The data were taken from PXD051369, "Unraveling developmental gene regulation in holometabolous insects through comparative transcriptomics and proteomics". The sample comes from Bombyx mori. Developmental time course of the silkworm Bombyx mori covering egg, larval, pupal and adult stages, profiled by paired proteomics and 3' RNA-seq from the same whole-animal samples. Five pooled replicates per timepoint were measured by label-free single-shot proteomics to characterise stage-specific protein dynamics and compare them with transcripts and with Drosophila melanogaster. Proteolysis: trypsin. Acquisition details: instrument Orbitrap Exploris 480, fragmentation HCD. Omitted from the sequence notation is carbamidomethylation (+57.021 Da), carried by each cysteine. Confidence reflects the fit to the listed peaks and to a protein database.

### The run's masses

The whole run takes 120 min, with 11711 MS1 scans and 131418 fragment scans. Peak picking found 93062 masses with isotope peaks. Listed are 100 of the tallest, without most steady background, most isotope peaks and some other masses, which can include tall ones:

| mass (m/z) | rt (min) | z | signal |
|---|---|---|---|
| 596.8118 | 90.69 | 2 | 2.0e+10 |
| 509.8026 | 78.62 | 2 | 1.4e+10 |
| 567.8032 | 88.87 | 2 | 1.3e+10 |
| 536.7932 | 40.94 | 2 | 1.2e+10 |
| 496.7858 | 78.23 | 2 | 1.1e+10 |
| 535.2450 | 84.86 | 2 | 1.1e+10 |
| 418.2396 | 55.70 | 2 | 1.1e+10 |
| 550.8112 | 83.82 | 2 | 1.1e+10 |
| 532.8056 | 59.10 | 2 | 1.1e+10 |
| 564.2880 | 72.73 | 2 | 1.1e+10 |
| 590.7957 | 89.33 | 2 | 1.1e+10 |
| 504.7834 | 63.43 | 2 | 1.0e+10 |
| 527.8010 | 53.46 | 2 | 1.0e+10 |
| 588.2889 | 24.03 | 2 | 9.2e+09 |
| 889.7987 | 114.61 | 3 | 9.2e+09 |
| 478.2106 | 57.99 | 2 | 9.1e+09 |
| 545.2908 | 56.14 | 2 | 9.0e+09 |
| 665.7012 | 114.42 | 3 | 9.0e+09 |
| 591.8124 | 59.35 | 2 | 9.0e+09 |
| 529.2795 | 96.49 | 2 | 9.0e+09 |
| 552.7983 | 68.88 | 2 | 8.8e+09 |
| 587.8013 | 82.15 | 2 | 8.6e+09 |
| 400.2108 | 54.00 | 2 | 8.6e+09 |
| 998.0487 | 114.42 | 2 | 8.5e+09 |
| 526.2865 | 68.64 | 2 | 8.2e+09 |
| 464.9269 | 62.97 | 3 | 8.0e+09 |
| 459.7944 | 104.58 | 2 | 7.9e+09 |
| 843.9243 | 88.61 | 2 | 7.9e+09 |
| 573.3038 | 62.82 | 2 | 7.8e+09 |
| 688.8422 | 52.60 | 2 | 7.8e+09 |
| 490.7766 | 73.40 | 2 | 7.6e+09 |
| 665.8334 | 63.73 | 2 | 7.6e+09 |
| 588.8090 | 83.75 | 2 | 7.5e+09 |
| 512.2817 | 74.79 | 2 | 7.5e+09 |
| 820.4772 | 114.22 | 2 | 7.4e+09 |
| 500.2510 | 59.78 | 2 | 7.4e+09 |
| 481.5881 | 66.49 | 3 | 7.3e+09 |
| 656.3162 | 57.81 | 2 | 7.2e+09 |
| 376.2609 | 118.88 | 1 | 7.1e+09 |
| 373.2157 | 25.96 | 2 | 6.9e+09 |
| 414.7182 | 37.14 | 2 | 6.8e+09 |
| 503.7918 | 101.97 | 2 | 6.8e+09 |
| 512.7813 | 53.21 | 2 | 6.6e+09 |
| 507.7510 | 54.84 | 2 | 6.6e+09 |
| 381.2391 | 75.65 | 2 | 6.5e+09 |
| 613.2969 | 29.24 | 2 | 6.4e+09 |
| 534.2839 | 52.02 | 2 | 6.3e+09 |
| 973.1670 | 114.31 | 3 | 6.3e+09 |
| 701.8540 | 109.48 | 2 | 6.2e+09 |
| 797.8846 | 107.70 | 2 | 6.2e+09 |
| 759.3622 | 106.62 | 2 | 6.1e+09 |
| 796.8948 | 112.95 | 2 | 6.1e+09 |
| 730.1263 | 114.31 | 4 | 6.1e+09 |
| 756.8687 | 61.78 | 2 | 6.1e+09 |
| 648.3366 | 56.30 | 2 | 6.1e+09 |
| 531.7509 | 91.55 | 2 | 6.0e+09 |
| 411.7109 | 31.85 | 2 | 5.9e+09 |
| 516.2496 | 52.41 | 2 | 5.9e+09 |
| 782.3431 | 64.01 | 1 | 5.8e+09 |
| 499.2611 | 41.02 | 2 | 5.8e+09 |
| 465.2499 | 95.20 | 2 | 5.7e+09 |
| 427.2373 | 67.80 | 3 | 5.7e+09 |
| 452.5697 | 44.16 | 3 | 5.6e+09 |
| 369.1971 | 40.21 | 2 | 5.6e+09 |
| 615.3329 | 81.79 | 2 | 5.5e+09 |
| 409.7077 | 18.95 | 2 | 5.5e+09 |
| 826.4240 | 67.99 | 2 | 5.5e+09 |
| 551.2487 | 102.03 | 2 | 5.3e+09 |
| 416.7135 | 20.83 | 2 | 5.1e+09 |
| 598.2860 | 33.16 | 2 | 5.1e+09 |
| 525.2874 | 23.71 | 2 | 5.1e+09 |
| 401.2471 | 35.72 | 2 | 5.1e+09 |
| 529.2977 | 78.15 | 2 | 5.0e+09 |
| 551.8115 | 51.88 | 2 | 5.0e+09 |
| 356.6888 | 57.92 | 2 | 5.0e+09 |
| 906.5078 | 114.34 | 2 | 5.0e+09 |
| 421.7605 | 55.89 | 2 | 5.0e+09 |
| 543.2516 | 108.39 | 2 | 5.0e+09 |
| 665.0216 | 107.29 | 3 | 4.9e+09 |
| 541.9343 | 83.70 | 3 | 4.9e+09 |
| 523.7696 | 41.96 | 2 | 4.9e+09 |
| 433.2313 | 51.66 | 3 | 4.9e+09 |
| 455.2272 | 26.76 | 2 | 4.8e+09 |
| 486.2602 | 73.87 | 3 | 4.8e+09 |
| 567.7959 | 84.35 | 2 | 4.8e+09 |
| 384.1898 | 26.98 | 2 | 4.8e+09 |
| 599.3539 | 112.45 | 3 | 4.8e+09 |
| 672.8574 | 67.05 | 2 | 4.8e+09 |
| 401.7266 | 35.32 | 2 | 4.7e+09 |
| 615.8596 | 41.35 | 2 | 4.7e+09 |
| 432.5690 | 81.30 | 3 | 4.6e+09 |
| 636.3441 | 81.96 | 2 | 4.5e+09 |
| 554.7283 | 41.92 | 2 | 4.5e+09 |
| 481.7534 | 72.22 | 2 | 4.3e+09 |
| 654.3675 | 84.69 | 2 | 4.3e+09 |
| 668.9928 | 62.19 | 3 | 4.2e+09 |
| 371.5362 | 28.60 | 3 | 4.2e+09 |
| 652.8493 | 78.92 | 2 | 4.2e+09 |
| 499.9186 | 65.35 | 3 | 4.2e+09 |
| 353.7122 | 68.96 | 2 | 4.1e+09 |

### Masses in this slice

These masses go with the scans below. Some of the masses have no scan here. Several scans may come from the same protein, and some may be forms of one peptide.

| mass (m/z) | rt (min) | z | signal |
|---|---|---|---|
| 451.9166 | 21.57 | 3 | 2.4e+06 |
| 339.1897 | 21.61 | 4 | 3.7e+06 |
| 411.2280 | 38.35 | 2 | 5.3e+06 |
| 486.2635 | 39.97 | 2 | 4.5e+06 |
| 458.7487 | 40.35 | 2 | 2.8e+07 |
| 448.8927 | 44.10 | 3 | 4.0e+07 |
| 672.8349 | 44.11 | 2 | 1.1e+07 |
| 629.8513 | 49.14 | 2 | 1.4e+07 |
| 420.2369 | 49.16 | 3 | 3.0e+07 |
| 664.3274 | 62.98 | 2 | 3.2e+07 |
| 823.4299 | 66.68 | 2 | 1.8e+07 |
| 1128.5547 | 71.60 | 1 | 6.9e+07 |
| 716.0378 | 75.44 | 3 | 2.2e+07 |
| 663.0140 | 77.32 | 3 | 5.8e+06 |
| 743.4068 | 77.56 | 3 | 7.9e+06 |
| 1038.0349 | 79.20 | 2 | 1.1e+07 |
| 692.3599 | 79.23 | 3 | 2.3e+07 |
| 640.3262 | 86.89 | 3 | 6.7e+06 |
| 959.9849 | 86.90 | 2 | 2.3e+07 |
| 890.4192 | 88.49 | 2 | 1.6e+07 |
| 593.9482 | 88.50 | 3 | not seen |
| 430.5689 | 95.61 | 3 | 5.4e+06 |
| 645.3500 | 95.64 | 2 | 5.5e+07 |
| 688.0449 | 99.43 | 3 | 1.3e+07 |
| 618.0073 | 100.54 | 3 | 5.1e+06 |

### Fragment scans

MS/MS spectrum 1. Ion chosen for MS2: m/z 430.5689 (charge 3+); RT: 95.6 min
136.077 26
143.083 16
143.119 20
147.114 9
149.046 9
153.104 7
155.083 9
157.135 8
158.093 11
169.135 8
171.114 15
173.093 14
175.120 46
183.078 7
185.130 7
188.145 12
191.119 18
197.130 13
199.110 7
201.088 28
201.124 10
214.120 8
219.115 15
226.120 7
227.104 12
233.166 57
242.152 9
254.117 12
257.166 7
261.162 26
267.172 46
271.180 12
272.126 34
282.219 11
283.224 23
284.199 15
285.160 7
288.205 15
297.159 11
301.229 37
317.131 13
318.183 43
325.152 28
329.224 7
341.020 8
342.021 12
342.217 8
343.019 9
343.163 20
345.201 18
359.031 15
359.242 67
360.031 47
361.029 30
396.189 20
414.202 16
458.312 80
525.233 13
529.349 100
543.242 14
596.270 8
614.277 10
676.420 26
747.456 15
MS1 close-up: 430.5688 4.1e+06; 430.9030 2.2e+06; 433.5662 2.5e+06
Annotated peaks:
internal AA	143.08
internal AV-28	143.12
internal AL-28	157.14
y1-17	158.09
internal AV	171.11
a2	173.09
y1	175.12
b2-18	183.08
internal AL	185.13
internal AF-28	191.12
b2	201.09
internal AAA	214.12
internal AF	219.12
internal AVA	242.15
b3-18	254.12
y2-17	271.18
b3	272.13
internal VAL	284.20
internal AAAA	285.16
y2	288.21
internal FAV	318.18
b4-18	325.15
y3-17	342.22
b4	343.16
y3	359.24
b5-18	396.19
b5	414.20
y4	458.31
b6-18	525.23
y5	529.35
b6	543.24
b7-18	596.27
b7	614.28
y6	676.42
y7	747.46
Match: EAAAAEAFAVALR 99%
Source protein: T-complex protein 1 subunit beta (Q2F6C2)

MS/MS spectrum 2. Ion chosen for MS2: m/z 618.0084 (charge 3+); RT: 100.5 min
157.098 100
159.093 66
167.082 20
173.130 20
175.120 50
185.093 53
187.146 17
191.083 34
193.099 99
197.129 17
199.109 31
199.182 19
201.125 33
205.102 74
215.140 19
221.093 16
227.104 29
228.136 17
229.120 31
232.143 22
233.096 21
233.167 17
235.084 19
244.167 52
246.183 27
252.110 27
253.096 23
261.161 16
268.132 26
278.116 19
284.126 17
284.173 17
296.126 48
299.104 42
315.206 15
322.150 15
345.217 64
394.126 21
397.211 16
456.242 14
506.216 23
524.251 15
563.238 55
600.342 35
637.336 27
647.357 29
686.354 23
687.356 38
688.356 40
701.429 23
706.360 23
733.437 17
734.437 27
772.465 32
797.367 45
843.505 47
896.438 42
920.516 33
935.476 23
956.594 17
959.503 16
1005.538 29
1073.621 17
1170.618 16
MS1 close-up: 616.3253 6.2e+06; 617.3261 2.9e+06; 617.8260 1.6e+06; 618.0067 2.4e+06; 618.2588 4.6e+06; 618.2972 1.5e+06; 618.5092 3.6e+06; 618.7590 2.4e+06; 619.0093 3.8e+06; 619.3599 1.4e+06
Annotated peaks:
a2	173.13
b2	201.13
y2	244.17
b5	524.25
b6	637.34
y6	701.43
y7	772.47
b7	797.37
y8	843.51
b8	896.44
y9	956.59
Match: SLHDALCVLAATVKEPK 99%
Source protein: T-complex protein 1 subunit beta (Q2F6C2)

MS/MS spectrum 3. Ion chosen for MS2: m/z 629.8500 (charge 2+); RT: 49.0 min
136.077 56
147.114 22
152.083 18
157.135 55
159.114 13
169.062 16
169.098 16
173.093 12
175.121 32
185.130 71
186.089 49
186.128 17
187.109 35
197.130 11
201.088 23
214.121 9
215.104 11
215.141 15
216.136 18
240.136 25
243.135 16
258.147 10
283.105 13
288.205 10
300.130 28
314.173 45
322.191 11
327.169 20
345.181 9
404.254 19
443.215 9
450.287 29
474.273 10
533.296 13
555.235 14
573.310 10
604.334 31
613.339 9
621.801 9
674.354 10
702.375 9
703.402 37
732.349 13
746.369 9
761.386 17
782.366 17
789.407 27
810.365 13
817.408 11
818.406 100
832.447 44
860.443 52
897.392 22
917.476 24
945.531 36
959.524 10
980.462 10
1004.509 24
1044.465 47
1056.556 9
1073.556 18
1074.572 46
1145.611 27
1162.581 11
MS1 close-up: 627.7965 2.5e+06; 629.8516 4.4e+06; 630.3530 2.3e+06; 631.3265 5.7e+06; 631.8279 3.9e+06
Annotated peaks:
y1	147.11
a2	157.14
b2	185.13
y2-18	258.15
b3	314.17
y3	404.25
internal AELE	443.22
y4	533.30
y10^2+	573.31
y5	604.33
y6	703.40
y7	832.45
y8	945.53
y9-18	1056.56
y9	1074.57
y10	1145.61
Match: IAELEVAEKEK 99%
Source protein: T-complex protein 1 subunit beta (Q2F6C2)

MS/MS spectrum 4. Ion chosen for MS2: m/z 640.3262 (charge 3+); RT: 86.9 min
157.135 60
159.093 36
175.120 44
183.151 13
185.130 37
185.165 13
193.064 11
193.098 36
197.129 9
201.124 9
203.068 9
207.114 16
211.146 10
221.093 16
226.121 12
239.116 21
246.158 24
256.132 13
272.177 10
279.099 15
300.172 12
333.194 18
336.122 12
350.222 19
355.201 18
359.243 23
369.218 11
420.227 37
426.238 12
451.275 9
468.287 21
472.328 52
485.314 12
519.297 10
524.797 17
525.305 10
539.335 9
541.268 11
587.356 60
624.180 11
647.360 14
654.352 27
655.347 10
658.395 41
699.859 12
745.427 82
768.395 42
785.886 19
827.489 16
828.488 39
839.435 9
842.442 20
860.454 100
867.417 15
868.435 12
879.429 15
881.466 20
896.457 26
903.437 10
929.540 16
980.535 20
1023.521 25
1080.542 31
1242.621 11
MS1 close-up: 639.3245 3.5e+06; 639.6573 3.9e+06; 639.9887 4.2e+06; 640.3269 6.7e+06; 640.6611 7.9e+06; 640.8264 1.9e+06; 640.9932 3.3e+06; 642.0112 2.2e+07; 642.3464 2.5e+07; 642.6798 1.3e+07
Annotated peaks:
internal IA-28	157.14
y1	175.12
a2	183.15
internal IA	185.13
internal GY-28	193.10
internal DS	203.07
b2	211.15
internal GY	221.09
y2	246.16
internal PSA	256.13
internal YD	279.10
internal GYD	336.12
internal PSAV	355.20
y3	359.24
b4	369.22
internal PSAVA	426.24
b5	468.29
y4	472.33
y16^3+	541.27
y5	587.36
b7	654.35
y6	658.40
y7	745.43
b8	768.40
b9	839.44
y8-18	842.44
y8	860.45
b10-17	879.43
b10	896.46
y18^2+	903.44
y9	1023.52
y10	1080.54
Match: LPSAVADNAGYDSADLIAR 99%
Source protein: T-complex protein 1 subunit beta (Q2F6C2)

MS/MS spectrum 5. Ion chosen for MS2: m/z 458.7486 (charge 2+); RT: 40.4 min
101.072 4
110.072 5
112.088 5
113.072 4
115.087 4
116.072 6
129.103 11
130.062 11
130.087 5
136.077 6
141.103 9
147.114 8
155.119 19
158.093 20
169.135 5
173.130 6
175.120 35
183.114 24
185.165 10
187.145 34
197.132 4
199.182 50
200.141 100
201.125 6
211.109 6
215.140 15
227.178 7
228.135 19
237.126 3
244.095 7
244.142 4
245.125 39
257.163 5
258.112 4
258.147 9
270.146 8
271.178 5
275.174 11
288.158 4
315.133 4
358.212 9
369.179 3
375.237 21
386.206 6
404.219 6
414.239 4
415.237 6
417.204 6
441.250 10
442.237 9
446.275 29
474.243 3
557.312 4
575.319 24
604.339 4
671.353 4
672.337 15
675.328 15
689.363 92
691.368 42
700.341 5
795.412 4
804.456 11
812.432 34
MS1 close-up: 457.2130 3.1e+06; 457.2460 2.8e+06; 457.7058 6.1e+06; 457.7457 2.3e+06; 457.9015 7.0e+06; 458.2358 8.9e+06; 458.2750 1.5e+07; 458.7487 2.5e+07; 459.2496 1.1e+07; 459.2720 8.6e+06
Annotated peaks:
R-17 immonium	112.09
y1-17	158.09
internal SL-28	173.13
y1	175.12
internal SL-18	183.11
a2	200.14
internal SL	201.13
b2-17	211.11
b2	228.14
internal NE	244.10
y2-17	271.18
internal NEA	315.13
y3-17	358.21
y3	375.24
y4	446.28
y5-18	557.31
y5	575.32
y6-18	671.35
y6-17	672.34
y6	689.36
Match: NLNEASLR 99%
Source protein: T-complex protein 1 subunit beta (Q2F6C2)

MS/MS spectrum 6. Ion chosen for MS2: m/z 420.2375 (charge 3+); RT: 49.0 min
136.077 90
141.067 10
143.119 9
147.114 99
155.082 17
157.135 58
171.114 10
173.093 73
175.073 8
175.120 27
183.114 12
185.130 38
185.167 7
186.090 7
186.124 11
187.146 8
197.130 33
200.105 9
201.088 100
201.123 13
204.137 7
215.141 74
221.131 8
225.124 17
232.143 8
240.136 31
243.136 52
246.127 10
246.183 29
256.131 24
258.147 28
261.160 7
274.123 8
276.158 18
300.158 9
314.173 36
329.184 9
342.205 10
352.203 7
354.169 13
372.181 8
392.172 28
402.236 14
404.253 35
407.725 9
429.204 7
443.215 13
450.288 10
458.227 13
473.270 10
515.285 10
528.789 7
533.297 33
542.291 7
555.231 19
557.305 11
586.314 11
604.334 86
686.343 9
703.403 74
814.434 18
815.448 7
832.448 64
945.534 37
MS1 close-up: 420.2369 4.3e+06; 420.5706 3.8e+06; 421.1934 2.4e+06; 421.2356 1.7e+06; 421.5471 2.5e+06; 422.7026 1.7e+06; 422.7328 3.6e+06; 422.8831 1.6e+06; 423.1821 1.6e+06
Same neutral mass as scan 3, in a different charge state and at about the same time. Shared peaks include scan 3's b3, y1, y3, y4, y5, y6, y7 and y8.
Annotated peaks:
internal VA-28	143.12
y1	147.11
a2	157.14
internal VA	171.11
internal AE-28	173.09
b2	185.13
internal AE	201.09
internal EL-28	215.14
internal EL-18	225.12
internal EL	243.14
y2-18	258.15
y2	276.16
internal EVA	300.16
b3	314.17
internal AEK	329.18
internal LEV	342.21
y6^2+	352.20
internal ELE-18	354.17
internal ELE	372.18
y3	404.25
y7-18^2+	407.73
internal EVAE	429.20
internal AELE	443.22
internal AEKE	458.23
y8^2+	473.27
y4-18	515.29
y9-18^2+	528.79
y4	533.30
y5	604.33
y6	703.40
y7-18	814.43
y7	832.45
y8	945.53
Match: IAELEVAEKEK 99%
Source protein: T-complex protein 1 subunit beta (Q2F6C2)

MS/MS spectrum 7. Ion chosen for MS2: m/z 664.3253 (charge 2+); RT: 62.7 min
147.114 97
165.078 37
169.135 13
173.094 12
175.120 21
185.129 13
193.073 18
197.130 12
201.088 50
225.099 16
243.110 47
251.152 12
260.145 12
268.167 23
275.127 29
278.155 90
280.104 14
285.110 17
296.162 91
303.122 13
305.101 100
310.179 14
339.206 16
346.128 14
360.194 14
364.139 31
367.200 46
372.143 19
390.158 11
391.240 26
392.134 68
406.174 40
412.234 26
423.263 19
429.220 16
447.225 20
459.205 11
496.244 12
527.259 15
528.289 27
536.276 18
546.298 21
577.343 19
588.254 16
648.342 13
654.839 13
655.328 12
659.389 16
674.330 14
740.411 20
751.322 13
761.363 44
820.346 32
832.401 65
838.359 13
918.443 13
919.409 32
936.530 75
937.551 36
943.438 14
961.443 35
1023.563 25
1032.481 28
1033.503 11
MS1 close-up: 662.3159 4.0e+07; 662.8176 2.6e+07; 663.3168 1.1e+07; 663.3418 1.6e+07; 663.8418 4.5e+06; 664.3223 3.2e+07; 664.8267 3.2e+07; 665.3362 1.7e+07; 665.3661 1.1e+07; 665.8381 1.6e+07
Annotated peaks:
y1	147.11
a3	268.17
b3-18	278.16
b3	296.16
a4	339.21
b4	367.20
y3	412.23
b5	496.24
y4	527.26
y5	674.33
y6	761.36
y7	832.40
y8-18	943.44
y8	961.44
y9	1032.48
Match: (-17.03)-QALAEASFDHQK 90%
Source protein: T-complex protein 1 subunit beta (Q2F6C2)

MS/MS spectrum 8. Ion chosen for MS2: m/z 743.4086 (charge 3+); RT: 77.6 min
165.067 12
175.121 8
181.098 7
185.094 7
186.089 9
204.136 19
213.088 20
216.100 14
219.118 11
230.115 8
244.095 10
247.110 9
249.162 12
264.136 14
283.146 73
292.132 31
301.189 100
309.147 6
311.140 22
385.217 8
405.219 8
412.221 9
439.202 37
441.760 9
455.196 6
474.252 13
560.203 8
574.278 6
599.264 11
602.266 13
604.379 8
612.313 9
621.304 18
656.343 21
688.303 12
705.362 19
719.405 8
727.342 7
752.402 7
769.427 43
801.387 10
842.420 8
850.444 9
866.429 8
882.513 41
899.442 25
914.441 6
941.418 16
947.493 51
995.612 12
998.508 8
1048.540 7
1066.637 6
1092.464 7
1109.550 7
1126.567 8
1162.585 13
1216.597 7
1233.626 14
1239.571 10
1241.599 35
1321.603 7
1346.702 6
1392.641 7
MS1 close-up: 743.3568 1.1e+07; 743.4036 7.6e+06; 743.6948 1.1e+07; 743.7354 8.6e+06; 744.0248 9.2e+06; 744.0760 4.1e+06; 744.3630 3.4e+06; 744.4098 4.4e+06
Annotated peaks:
b7^2+	385.22
b8^2+	441.76
y8^2+	474.25
internal PMDTD	560.20
y5	604.38
b6	656.34
internal PMDTDK	688.30
y6	719.41
b7-17	752.40
b7	769.43
y7	850.44
b8	882.51
y8	947.49
y9	1048.54
b10	1066.64
y10	1162.59
y11-17	1216.60
y11	1233.63
y12	1346.70
Match: KVENANILIANTPMDTDKIK 90%
Source protein: T-complex protein 1 subunit beta (Q2F6C2)

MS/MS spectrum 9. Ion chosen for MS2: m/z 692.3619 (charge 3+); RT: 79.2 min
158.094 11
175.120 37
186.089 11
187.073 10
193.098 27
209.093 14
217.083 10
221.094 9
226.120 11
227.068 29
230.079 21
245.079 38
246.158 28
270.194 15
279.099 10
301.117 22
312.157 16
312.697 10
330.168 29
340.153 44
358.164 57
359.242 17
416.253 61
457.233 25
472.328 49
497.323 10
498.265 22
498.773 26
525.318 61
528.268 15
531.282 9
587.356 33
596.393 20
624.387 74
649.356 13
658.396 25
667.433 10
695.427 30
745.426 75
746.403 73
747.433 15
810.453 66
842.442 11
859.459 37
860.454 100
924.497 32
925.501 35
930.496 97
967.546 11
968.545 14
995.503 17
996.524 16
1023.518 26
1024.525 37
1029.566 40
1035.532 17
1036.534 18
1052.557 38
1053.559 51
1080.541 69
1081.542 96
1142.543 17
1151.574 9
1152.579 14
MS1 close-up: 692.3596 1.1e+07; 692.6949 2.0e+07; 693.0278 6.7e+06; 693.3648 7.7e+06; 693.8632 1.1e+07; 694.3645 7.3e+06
Compared with scan 4, this peptide measures about 156.11 Da heavier. Recurring here: scan 4's y3, y4, y5, y6, y7, y8, y9 and y10. Shifted by that mass: that scan's b4 to 525.32 (b5 here), b5 to 624.39 (b6 here), b7 to 810.45 (b8 here), b8 to 924.50 (b9 here), b10 to 1052.56 (b11 here).
Annotated peaks:
y1-17	158.09
y1	175.12
internal NA	186.09
internal AD	187.07
internal GY-28	193.10
internal GY	221.09
internal DN	230.08
y2	246.16
b2	270.19
internal YD	279.10
internal ADN	301.12
b6^2+	312.70
y3	359.24
y4	472.33
a5	497.32
b5	525.32
y5	587.36
a6	596.39
b6	624.39
y6	658.40
a7	667.43
b7	695.43
y7	745.43
b8	810.45
y8-18	842.44
y8	860.45
b9	924.50
b9 M+1	925.50
y9	1023.52
b11-17	1035.53
b11-17 M+1	1036.53
b11	1052.56
y10	1080.54
y11	1151.57
Match: RLPSAVADNAGYDSADLIAR 99%
Source protein: T-complex protein 1 subunit beta (Q2F6C2)

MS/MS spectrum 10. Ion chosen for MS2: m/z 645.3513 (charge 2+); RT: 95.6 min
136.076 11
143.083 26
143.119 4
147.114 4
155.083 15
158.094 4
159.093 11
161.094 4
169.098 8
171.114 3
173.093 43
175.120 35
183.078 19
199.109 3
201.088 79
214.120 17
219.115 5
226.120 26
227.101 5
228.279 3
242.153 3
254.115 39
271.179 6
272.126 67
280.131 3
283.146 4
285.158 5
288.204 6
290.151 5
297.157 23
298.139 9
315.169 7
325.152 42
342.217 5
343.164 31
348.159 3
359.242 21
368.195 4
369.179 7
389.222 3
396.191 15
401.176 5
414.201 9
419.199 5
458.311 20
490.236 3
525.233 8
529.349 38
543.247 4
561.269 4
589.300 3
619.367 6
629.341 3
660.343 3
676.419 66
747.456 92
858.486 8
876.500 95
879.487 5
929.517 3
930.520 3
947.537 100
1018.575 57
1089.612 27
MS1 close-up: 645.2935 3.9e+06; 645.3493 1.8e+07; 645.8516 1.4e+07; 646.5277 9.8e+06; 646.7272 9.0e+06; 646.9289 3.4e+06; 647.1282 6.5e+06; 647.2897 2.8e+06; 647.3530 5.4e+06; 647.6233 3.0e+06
Same neutral mass as scan 1, at another charge and at about the same time. The peaks in common include that scan's b6, y1, y2, y3, y4, y5, y6 and y7.
Annotated peaks:
internal AA	143.08
internal AV-28	143.12
y1-17	158.09
internal AV	171.11
a2	173.09
y1	175.12
b2-18	183.08
b2	201.09
internal AAA	214.12
internal AF	219.12
internal AVA	242.15
b3-18	254.12
y2-17	271.18
b3	272.13
internal AAAA	285.16
y2	288.20
internal AFA	290.15
a4	315.17
b4-18	325.15
y3-17	342.22
b4	343.16
internal EAF	348.16
y3	359.24
internal AFAV	389.22
b5-18	396.19
b5	414.20
internal AEAF	419.20
y4	458.31
b6-18	525.23
y5	529.35
b6	543.25
y6	676.42
y7	747.46
y8-18	858.49
y8	876.50
y9	947.54
y10	1018.58
y11	1089.61
Match: EAAAAEAFAVALR 99%
Source protein: T-complex protein 1 subunit beta (Q2F6C2)

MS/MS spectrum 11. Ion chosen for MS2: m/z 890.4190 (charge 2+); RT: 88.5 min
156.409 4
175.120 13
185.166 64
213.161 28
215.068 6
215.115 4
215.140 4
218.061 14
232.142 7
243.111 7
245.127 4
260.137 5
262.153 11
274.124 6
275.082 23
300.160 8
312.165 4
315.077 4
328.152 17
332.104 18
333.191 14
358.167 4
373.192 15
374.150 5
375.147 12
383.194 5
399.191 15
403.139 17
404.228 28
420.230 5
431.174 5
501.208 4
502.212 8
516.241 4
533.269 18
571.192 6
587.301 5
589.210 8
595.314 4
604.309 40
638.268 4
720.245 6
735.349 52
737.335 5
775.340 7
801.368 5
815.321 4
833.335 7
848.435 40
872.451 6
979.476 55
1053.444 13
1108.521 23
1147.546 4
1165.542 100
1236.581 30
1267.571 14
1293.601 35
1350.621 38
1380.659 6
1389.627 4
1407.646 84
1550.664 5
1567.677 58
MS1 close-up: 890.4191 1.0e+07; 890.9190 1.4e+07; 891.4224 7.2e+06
Annotated peaks:
y1	175.12
a2	185.17
b2	213.16
internal CG	218.06
internal GGGA	243.11
y2-17	245.13
y2	262.15
internal IC	274.12
internal CGG	275.08
internal CGGG	332.10
y3	333.19
b3	373.19
y4	404.23
y5-17	516.24
y5	533.27
y6	604.31
y7	735.35
y16-18^2+	775.34
b9	801.37
y8	848.44
y9	979.48
y10	1108.52
y11	1165.54
y12	1236.58
y13	1293.60
y14	1350.62
y15-18	1389.63
y15	1407.65
y16	1567.68
Match: VICGGGAGEMLMAEAASR 99%
Source protein: T-complex protein 1 subunit beta (Q2F6C2)

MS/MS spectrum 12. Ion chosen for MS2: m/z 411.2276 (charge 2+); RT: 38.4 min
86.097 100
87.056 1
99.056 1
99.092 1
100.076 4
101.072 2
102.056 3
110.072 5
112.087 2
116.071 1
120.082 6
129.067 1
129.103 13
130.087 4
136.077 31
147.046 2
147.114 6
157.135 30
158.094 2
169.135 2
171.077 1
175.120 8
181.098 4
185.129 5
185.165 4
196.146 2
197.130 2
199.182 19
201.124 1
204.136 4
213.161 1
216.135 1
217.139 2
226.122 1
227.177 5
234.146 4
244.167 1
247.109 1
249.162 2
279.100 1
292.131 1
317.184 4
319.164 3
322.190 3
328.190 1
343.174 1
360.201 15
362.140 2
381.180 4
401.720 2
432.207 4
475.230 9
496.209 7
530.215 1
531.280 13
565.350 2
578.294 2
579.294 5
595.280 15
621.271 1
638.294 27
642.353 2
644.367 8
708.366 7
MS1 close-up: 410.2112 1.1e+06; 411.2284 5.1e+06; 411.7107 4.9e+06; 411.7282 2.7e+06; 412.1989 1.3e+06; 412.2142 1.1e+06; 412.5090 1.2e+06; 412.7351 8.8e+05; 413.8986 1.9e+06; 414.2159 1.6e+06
Annotated peaks:
L/I immonium	86.10
y1-18	129.10
y1-17	130.09
y1	147.11
internal LV-28	185.17
a2	199.18
internal LV	213.16
y2-18	216.14
b2	227.18
y2	234.15
y3-64	317.18
internal LVD	328.19
internal VDM(+15.99)	362.14
y3	381.18
y4	496.21
y5-64	531.28
y5	595.28
y6-64	644.37
y6	708.37
Match: ILVDM(+15.99)SK 99%
Source protein: T-complex protein 1 subunit beta (Q2F6C2)

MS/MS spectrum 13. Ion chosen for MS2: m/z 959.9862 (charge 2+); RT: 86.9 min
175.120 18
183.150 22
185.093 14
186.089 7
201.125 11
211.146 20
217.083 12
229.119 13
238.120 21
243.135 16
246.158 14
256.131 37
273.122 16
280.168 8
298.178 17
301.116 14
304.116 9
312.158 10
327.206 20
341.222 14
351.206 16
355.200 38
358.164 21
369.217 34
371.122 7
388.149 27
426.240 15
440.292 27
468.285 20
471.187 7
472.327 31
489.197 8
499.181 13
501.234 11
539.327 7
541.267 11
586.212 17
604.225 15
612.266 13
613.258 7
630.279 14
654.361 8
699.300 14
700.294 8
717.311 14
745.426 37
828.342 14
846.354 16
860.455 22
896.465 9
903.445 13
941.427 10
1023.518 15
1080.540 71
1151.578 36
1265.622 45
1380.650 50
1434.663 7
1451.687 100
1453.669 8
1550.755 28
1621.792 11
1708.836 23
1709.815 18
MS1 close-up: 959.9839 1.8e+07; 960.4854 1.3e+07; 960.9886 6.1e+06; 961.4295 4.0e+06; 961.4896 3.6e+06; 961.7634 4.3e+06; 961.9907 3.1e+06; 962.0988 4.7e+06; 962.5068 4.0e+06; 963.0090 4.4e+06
The same neutral mass as scan 4, at another charge and at about the same time. Shared peaks include that scan's y1, y2, y4, y7, y8, y9, y10 and y18^2+.
Annotated peaks:
y1	175.12
a2	183.15
internal PS	185.09
internal NA	186.09
internal DL-28	201.13
b2	211.15
internal DL	229.12
internal PSA-18	238.12
y2	246.16
internal PSA	256.13
b3-18	280.17
b3	298.18
internal ADN	301.12
a4	341.22
b4-18	351.21
internal PSAV	355.20
b4	369.22
internal PSAVA	426.24
a5	440.29
b5	468.29
y4	472.33
b6	539.33
internal PSAVAD	541.27
y7	745.43
y8	860.46
y18^2+	903.45
y9	1023.52
y10	1080.54
y11	1151.58
y12	1265.62
y13	1380.65
y14-17	1434.66
y14	1451.69
y15	1550.76
y16	1621.79
y17	1708.84
Match: LPSAVADNAGYDSADLIAR 99%
Source protein: T-complex protein 1 subunit beta (Q2F6C2)

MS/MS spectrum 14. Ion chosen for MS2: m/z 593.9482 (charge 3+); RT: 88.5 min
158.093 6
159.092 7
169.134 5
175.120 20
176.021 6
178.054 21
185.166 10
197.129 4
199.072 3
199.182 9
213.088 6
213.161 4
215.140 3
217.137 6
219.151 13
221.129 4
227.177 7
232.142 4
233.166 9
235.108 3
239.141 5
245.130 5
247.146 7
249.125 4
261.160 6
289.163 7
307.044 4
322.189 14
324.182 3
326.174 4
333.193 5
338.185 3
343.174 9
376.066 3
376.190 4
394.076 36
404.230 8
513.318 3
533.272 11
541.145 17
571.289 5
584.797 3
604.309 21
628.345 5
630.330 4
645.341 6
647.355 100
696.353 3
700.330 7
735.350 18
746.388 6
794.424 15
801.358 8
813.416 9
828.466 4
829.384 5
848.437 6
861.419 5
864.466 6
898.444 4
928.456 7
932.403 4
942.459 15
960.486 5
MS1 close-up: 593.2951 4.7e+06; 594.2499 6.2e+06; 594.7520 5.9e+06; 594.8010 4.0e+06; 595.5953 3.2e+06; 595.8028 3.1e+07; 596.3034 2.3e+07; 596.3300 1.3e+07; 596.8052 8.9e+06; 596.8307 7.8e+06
The same neutral mass as scan 11, in a different charge state and at about the same time. Recurring here: scan 11's b9, y1, y3, y4, y5, y6, y7 and y8.
Annotated peaks:
y1-17	158.09
y1	175.12
a2	185.17
b2	213.16
y2-17	245.13
y3	333.19
y4	404.23
y5	533.27
y6	604.31
y7	735.35
b9	801.36
y8	848.44
b10	932.40
Match: VICGGGAGEMLMAEAASR 99%
Source protein: T-complex protein 1 subunit beta (Q2F6C2)

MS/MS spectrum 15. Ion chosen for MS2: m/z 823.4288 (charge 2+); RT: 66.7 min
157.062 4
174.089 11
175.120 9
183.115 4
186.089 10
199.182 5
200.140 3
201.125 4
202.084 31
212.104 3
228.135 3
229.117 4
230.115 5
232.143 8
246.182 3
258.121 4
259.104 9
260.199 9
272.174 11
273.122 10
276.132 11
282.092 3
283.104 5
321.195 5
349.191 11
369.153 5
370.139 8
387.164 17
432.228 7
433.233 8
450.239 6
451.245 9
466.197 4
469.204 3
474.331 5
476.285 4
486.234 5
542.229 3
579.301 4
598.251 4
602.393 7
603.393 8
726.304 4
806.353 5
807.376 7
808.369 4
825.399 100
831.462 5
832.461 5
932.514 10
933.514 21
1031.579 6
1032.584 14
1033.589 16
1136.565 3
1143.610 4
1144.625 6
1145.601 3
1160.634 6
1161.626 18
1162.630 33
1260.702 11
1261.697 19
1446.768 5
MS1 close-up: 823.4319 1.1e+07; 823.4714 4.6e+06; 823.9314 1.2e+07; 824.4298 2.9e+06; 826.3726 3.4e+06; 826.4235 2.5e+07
Annotated peaks:
a2	174.09
b2	202.08
internal GAT-18	212.10
internal GAT	230.12
b3	259.10
y2	260.20
internal SGQ	273.12
b4-18	369.15
b4-17	370.14
b4	387.16
b5-17	469.20
y4	474.33
b5	486.23
b6-17	598.25
y6	602.39
y8	831.46
y9	932.51
y10	1031.58
y11-17	1143.61
y11	1160.63
Match: NSGQVEVTNDGATILK 99%
Source protein: T-complex protein 1 subunit beta (Q2F6C2)

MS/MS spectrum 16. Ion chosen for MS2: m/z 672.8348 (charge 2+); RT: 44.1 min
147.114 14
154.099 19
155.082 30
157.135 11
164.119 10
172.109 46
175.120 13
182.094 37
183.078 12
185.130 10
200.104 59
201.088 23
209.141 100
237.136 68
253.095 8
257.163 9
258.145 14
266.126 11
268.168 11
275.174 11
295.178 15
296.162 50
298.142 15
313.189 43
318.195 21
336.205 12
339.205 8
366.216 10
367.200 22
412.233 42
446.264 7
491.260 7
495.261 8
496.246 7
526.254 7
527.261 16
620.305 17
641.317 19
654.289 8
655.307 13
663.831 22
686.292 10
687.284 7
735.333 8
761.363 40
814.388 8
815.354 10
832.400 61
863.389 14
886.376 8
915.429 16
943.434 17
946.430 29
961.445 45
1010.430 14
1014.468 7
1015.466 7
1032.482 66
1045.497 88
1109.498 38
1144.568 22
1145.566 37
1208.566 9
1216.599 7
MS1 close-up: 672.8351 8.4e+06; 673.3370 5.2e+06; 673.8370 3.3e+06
Compared with scan 7, this peptide measures about 17.02 Da heavier. Shared peaks include scan 7's y1, y3, y4, y6, y7, y8 and y9. Shifted by that mass: scan 7's b3 to 313.19.
Annotated peaks:
y1	147.11
internal AL-28	157.14
a2	172.11
b2-18	182.09
b2-17	183.08
internal AL	185.13
b2	200.10
internal AE	201.09
internal DH	253.10
y2-18	257.16
y2-17	258.15
internal HQ	266.13
y2	275.17
b3-18	295.18
b3-17	296.16
b3	313.19
b4-18	366.22
b4-17	367.20
y3	412.23
b5-18	495.26
b5-17	496.25
y4	527.26
parent-18^2+	663.83
y6	761.36
y7-18	814.39
y7	832.40
b9-18	915.43
y8-18	943.43
y8	961.45
y9-18	1014.47
y9-18 M+1	1015.47
y9	1032.48
y10	1145.57
y11	1216.60
Match: QALAEASFDHQK 99%
Source protein: T-complex protein 1 subunit beta (Q2F6C2)

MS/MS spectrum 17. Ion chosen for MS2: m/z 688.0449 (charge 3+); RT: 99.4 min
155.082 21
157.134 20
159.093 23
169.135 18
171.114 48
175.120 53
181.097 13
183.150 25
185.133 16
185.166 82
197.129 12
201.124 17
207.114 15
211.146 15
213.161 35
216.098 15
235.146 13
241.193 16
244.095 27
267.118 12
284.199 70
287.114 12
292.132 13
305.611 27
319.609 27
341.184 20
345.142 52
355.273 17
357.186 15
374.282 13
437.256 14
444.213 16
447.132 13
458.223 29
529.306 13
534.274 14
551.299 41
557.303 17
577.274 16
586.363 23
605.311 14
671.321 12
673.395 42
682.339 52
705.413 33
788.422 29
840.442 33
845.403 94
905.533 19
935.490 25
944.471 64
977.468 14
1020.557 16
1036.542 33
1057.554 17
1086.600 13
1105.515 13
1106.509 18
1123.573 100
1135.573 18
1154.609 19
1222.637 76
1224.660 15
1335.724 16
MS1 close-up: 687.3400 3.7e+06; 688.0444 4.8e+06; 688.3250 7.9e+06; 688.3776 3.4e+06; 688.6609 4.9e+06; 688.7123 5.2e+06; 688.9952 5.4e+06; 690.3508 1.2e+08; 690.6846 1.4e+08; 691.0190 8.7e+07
Annotated peaks:
b2	171.11
internal TGG	216.10
internal GGE	244.10
b3	284.20
internal PDK	341.18
internal TGGE	345.14
y3	374.28
y5	586.36
y6	673.40
y7	788.42
y16^2+	840.44
y8	935.49
y9	1036.54
y10	1123.57
y11	1222.64
y12	1335.72
Match: LGLVTGGEIVSTFDSPDKVK 99%
Source protein: T-complex protein 1 subunit beta (Q2F6C2)

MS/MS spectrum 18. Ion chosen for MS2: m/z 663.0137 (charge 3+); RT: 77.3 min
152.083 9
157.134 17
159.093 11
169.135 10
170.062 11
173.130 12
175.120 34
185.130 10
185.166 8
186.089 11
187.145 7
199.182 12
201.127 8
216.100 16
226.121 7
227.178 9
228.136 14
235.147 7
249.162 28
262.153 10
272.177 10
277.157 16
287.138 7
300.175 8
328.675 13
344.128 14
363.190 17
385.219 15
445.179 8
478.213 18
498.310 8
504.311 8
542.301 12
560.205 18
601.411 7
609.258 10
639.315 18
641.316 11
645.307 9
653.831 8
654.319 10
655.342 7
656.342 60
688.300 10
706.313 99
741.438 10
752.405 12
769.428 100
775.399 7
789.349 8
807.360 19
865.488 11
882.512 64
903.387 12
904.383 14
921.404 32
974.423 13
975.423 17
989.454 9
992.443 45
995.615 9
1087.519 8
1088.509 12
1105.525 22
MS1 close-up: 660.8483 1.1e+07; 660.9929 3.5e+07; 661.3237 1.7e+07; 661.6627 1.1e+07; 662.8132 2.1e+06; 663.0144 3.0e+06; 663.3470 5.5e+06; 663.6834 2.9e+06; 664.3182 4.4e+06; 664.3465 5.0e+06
Compared with scan 8, this peptide measures about 241.18 Da lighter. Recurring here: that scan's b6, b7, b7^2+ and b8. Moved by the same mass: scan 8's y5 to 363.19 (y3 here), y6 to 478.21 (y4 here), y7 to 609.26 (y5 here), y8 to 706.31 (y6 here), y9 to 807.36 (y7 here).
Annotated peaks:
internal IA-28	157.13
internal IA	185.13
internal NA	186.09
internal IL-28	199.18
internal NT	216.10
internal IL	227.18
internal NI	228.14
internal ANT	287.14
b6^2+	328.68
internal PMD	344.13
y3	363.19
b7^2+	385.22
internal TPMD	445.18
y4	478.21
b5	542.30
internal PMDTD	560.21
y5	609.26
b6-17	639.32
b6	656.34
y6-18	688.30
y6	706.31
b7-17	752.41
b7	769.43
y7-18	789.35
y7	807.36
b8-17	865.49
b8	882.51
y8-18	903.39
y8-17	904.38
y8	921.40
y9-18	974.42
y9-17	975.42
y9	992.44
y10-18	1087.52
y10-17	1088.51
y10	1105.53
Match: KVENANILIANTPMDTDK 99%
Source protein: T-complex protein 1 subunit beta (Q2F6C2)

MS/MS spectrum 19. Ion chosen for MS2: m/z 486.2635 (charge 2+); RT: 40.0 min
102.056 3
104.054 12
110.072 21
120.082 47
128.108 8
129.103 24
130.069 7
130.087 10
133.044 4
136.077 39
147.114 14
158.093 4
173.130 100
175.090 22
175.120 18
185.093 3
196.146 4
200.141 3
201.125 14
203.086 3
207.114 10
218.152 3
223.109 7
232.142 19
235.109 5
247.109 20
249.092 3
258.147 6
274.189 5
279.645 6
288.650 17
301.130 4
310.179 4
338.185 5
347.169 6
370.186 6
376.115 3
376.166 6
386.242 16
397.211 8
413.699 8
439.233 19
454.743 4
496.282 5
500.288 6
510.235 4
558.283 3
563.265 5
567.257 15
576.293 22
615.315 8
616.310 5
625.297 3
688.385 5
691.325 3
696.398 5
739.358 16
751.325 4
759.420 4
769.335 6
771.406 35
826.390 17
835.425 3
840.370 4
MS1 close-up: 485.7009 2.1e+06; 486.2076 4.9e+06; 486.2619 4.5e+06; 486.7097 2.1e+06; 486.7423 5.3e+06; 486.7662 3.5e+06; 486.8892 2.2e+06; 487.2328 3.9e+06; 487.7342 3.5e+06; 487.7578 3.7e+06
Annotated peaks:
y1-18	129.10
y1-17	130.09
y1	147.11
a2	173.13
y2-18	200.14
b2	201.13
y2	218.15
b3	258.15
y4	386.24
y5	500.29
y6	615.32
y8	771.41
Match: SIGVDNPAAK 99%
Source protein: T-complex protein 1 subunit beta (Q2F6C2)

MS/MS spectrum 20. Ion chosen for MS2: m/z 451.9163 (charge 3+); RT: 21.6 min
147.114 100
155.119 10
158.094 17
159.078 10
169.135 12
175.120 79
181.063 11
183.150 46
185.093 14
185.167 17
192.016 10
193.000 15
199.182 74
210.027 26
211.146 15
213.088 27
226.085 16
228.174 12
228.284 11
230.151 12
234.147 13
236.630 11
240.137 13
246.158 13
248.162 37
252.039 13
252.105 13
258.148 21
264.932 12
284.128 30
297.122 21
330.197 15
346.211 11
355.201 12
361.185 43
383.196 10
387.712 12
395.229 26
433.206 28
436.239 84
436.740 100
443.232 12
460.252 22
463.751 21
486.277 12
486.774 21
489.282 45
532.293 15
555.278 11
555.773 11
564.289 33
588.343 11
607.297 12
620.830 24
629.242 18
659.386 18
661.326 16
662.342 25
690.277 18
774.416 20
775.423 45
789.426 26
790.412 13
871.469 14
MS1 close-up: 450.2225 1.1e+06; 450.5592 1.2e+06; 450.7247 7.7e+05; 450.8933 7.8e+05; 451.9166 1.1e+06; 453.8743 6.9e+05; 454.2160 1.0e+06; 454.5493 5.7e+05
Annotated peaks:
y1	147.11
a2	199.18
y2-18	230.15
y2	248.16
y3	395.23
y7^2+	463.75
y4	532.29
y9-18^2+	555.28
y9-17^2+	555.77
y9^2+	564.29
y10^2+	620.83
y5	661.33
y6	789.43
Match: ILSNHKEHFTK 99%
Source protein: T-complex protein 1 subunit beta (Q2F6C2)

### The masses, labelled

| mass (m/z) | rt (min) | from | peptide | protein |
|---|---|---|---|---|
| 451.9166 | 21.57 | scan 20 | ILSNHKEHFTK | T-complex protein 1 subunit beta (Q2F6C2) |
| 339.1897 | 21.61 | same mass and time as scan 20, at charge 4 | ILSNHKEHFTK | T-complex protein 1 subunit beta (Q2F6C2) |
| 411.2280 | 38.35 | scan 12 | ILVDM(+15.99)SK | T-complex protein 1 subunit beta (Q2F6C2) |
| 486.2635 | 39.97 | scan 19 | SIGVDNPAAK | T-complex protein 1 subunit beta (Q2F6C2) |
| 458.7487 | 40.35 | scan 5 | NLNEASLR | T-complex protein 1 subunit beta (Q2F6C2) |
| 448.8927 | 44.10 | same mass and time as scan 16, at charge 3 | QALAEASFDHQK | T-complex protein 1 subunit beta (Q2F6C2) |
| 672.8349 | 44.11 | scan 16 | QALAEASFDHQK | T-complex protein 1 subunit beta (Q2F6C2) |
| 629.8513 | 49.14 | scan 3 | IAELEVAEKEK | T-complex protein 1 subunit beta (Q2F6C2) |
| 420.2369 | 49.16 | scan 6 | IAELEVAEKEK | T-complex protein 1 subunit beta (Q2F6C2) |
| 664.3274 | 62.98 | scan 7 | (-17.03)-QALAEASFDHQK | T-complex protein 1 subunit beta (Q2F6C2) |
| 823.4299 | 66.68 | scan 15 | NSGQVEVTNDGATILK | T-complex protein 1 subunit beta (Q2F6C2) |
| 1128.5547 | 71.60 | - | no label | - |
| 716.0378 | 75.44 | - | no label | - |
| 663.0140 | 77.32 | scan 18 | KVENANILIANTPMDTDK | T-complex protein 1 subunit beta (Q2F6C2) |
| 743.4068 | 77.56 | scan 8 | KVENANILIANTPMDTDKIK | T-complex protein 1 subunit beta (Q2F6C2) |
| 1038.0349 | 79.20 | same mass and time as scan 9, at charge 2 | RLPSAVADNAGYDSADLIAR | T-complex protein 1 subunit beta (Q2F6C2) |
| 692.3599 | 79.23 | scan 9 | RLPSAVADNAGYDSADLIAR | T-complex protein 1 subunit beta (Q2F6C2) |
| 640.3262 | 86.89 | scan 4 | LPSAVADNAGYDSADLIAR | T-complex protein 1 subunit beta (Q2F6C2) |
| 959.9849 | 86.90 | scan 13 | LPSAVADNAGYDSADLIAR | T-complex protein 1 subunit beta (Q2F6C2) |
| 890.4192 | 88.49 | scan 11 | VICGGGAGEMLMAEAASR | T-complex protein 1 subunit beta (Q2F6C2) |
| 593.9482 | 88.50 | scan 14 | VICGGGAGEMLMAEAASR | T-complex protein 1 subunit beta (Q2F6C2) |
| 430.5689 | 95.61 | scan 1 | EAAAAEAFAVALR | T-complex protein 1 subunit beta (Q2F6C2) |
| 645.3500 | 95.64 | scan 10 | EAAAAEAFAVALR | T-complex protein 1 subunit beta (Q2F6C2) |
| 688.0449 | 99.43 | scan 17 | LGLVTGGEIVSTFDSPDKVK | T-complex protein 1 subunit beta (Q2F6C2) |
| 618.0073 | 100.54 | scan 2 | SLHDALCVLAATVKEPK | T-complex protein 1 subunit beta (Q2F6C2) |

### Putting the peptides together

- Scans 1, 2, 3, 4, 5, 6, 7, 8, 9, 10, 11, 12, 13, 14, 15, 16, 17, 18, 19 and 20: 15 peptides of T-complex protein 1 subunit beta (Q2F6C2). These scans cover residues 56-88, 138-157, 172-182, 232-251, 265-275, 324-343, 390-424 and 433-465 of its 536 residues.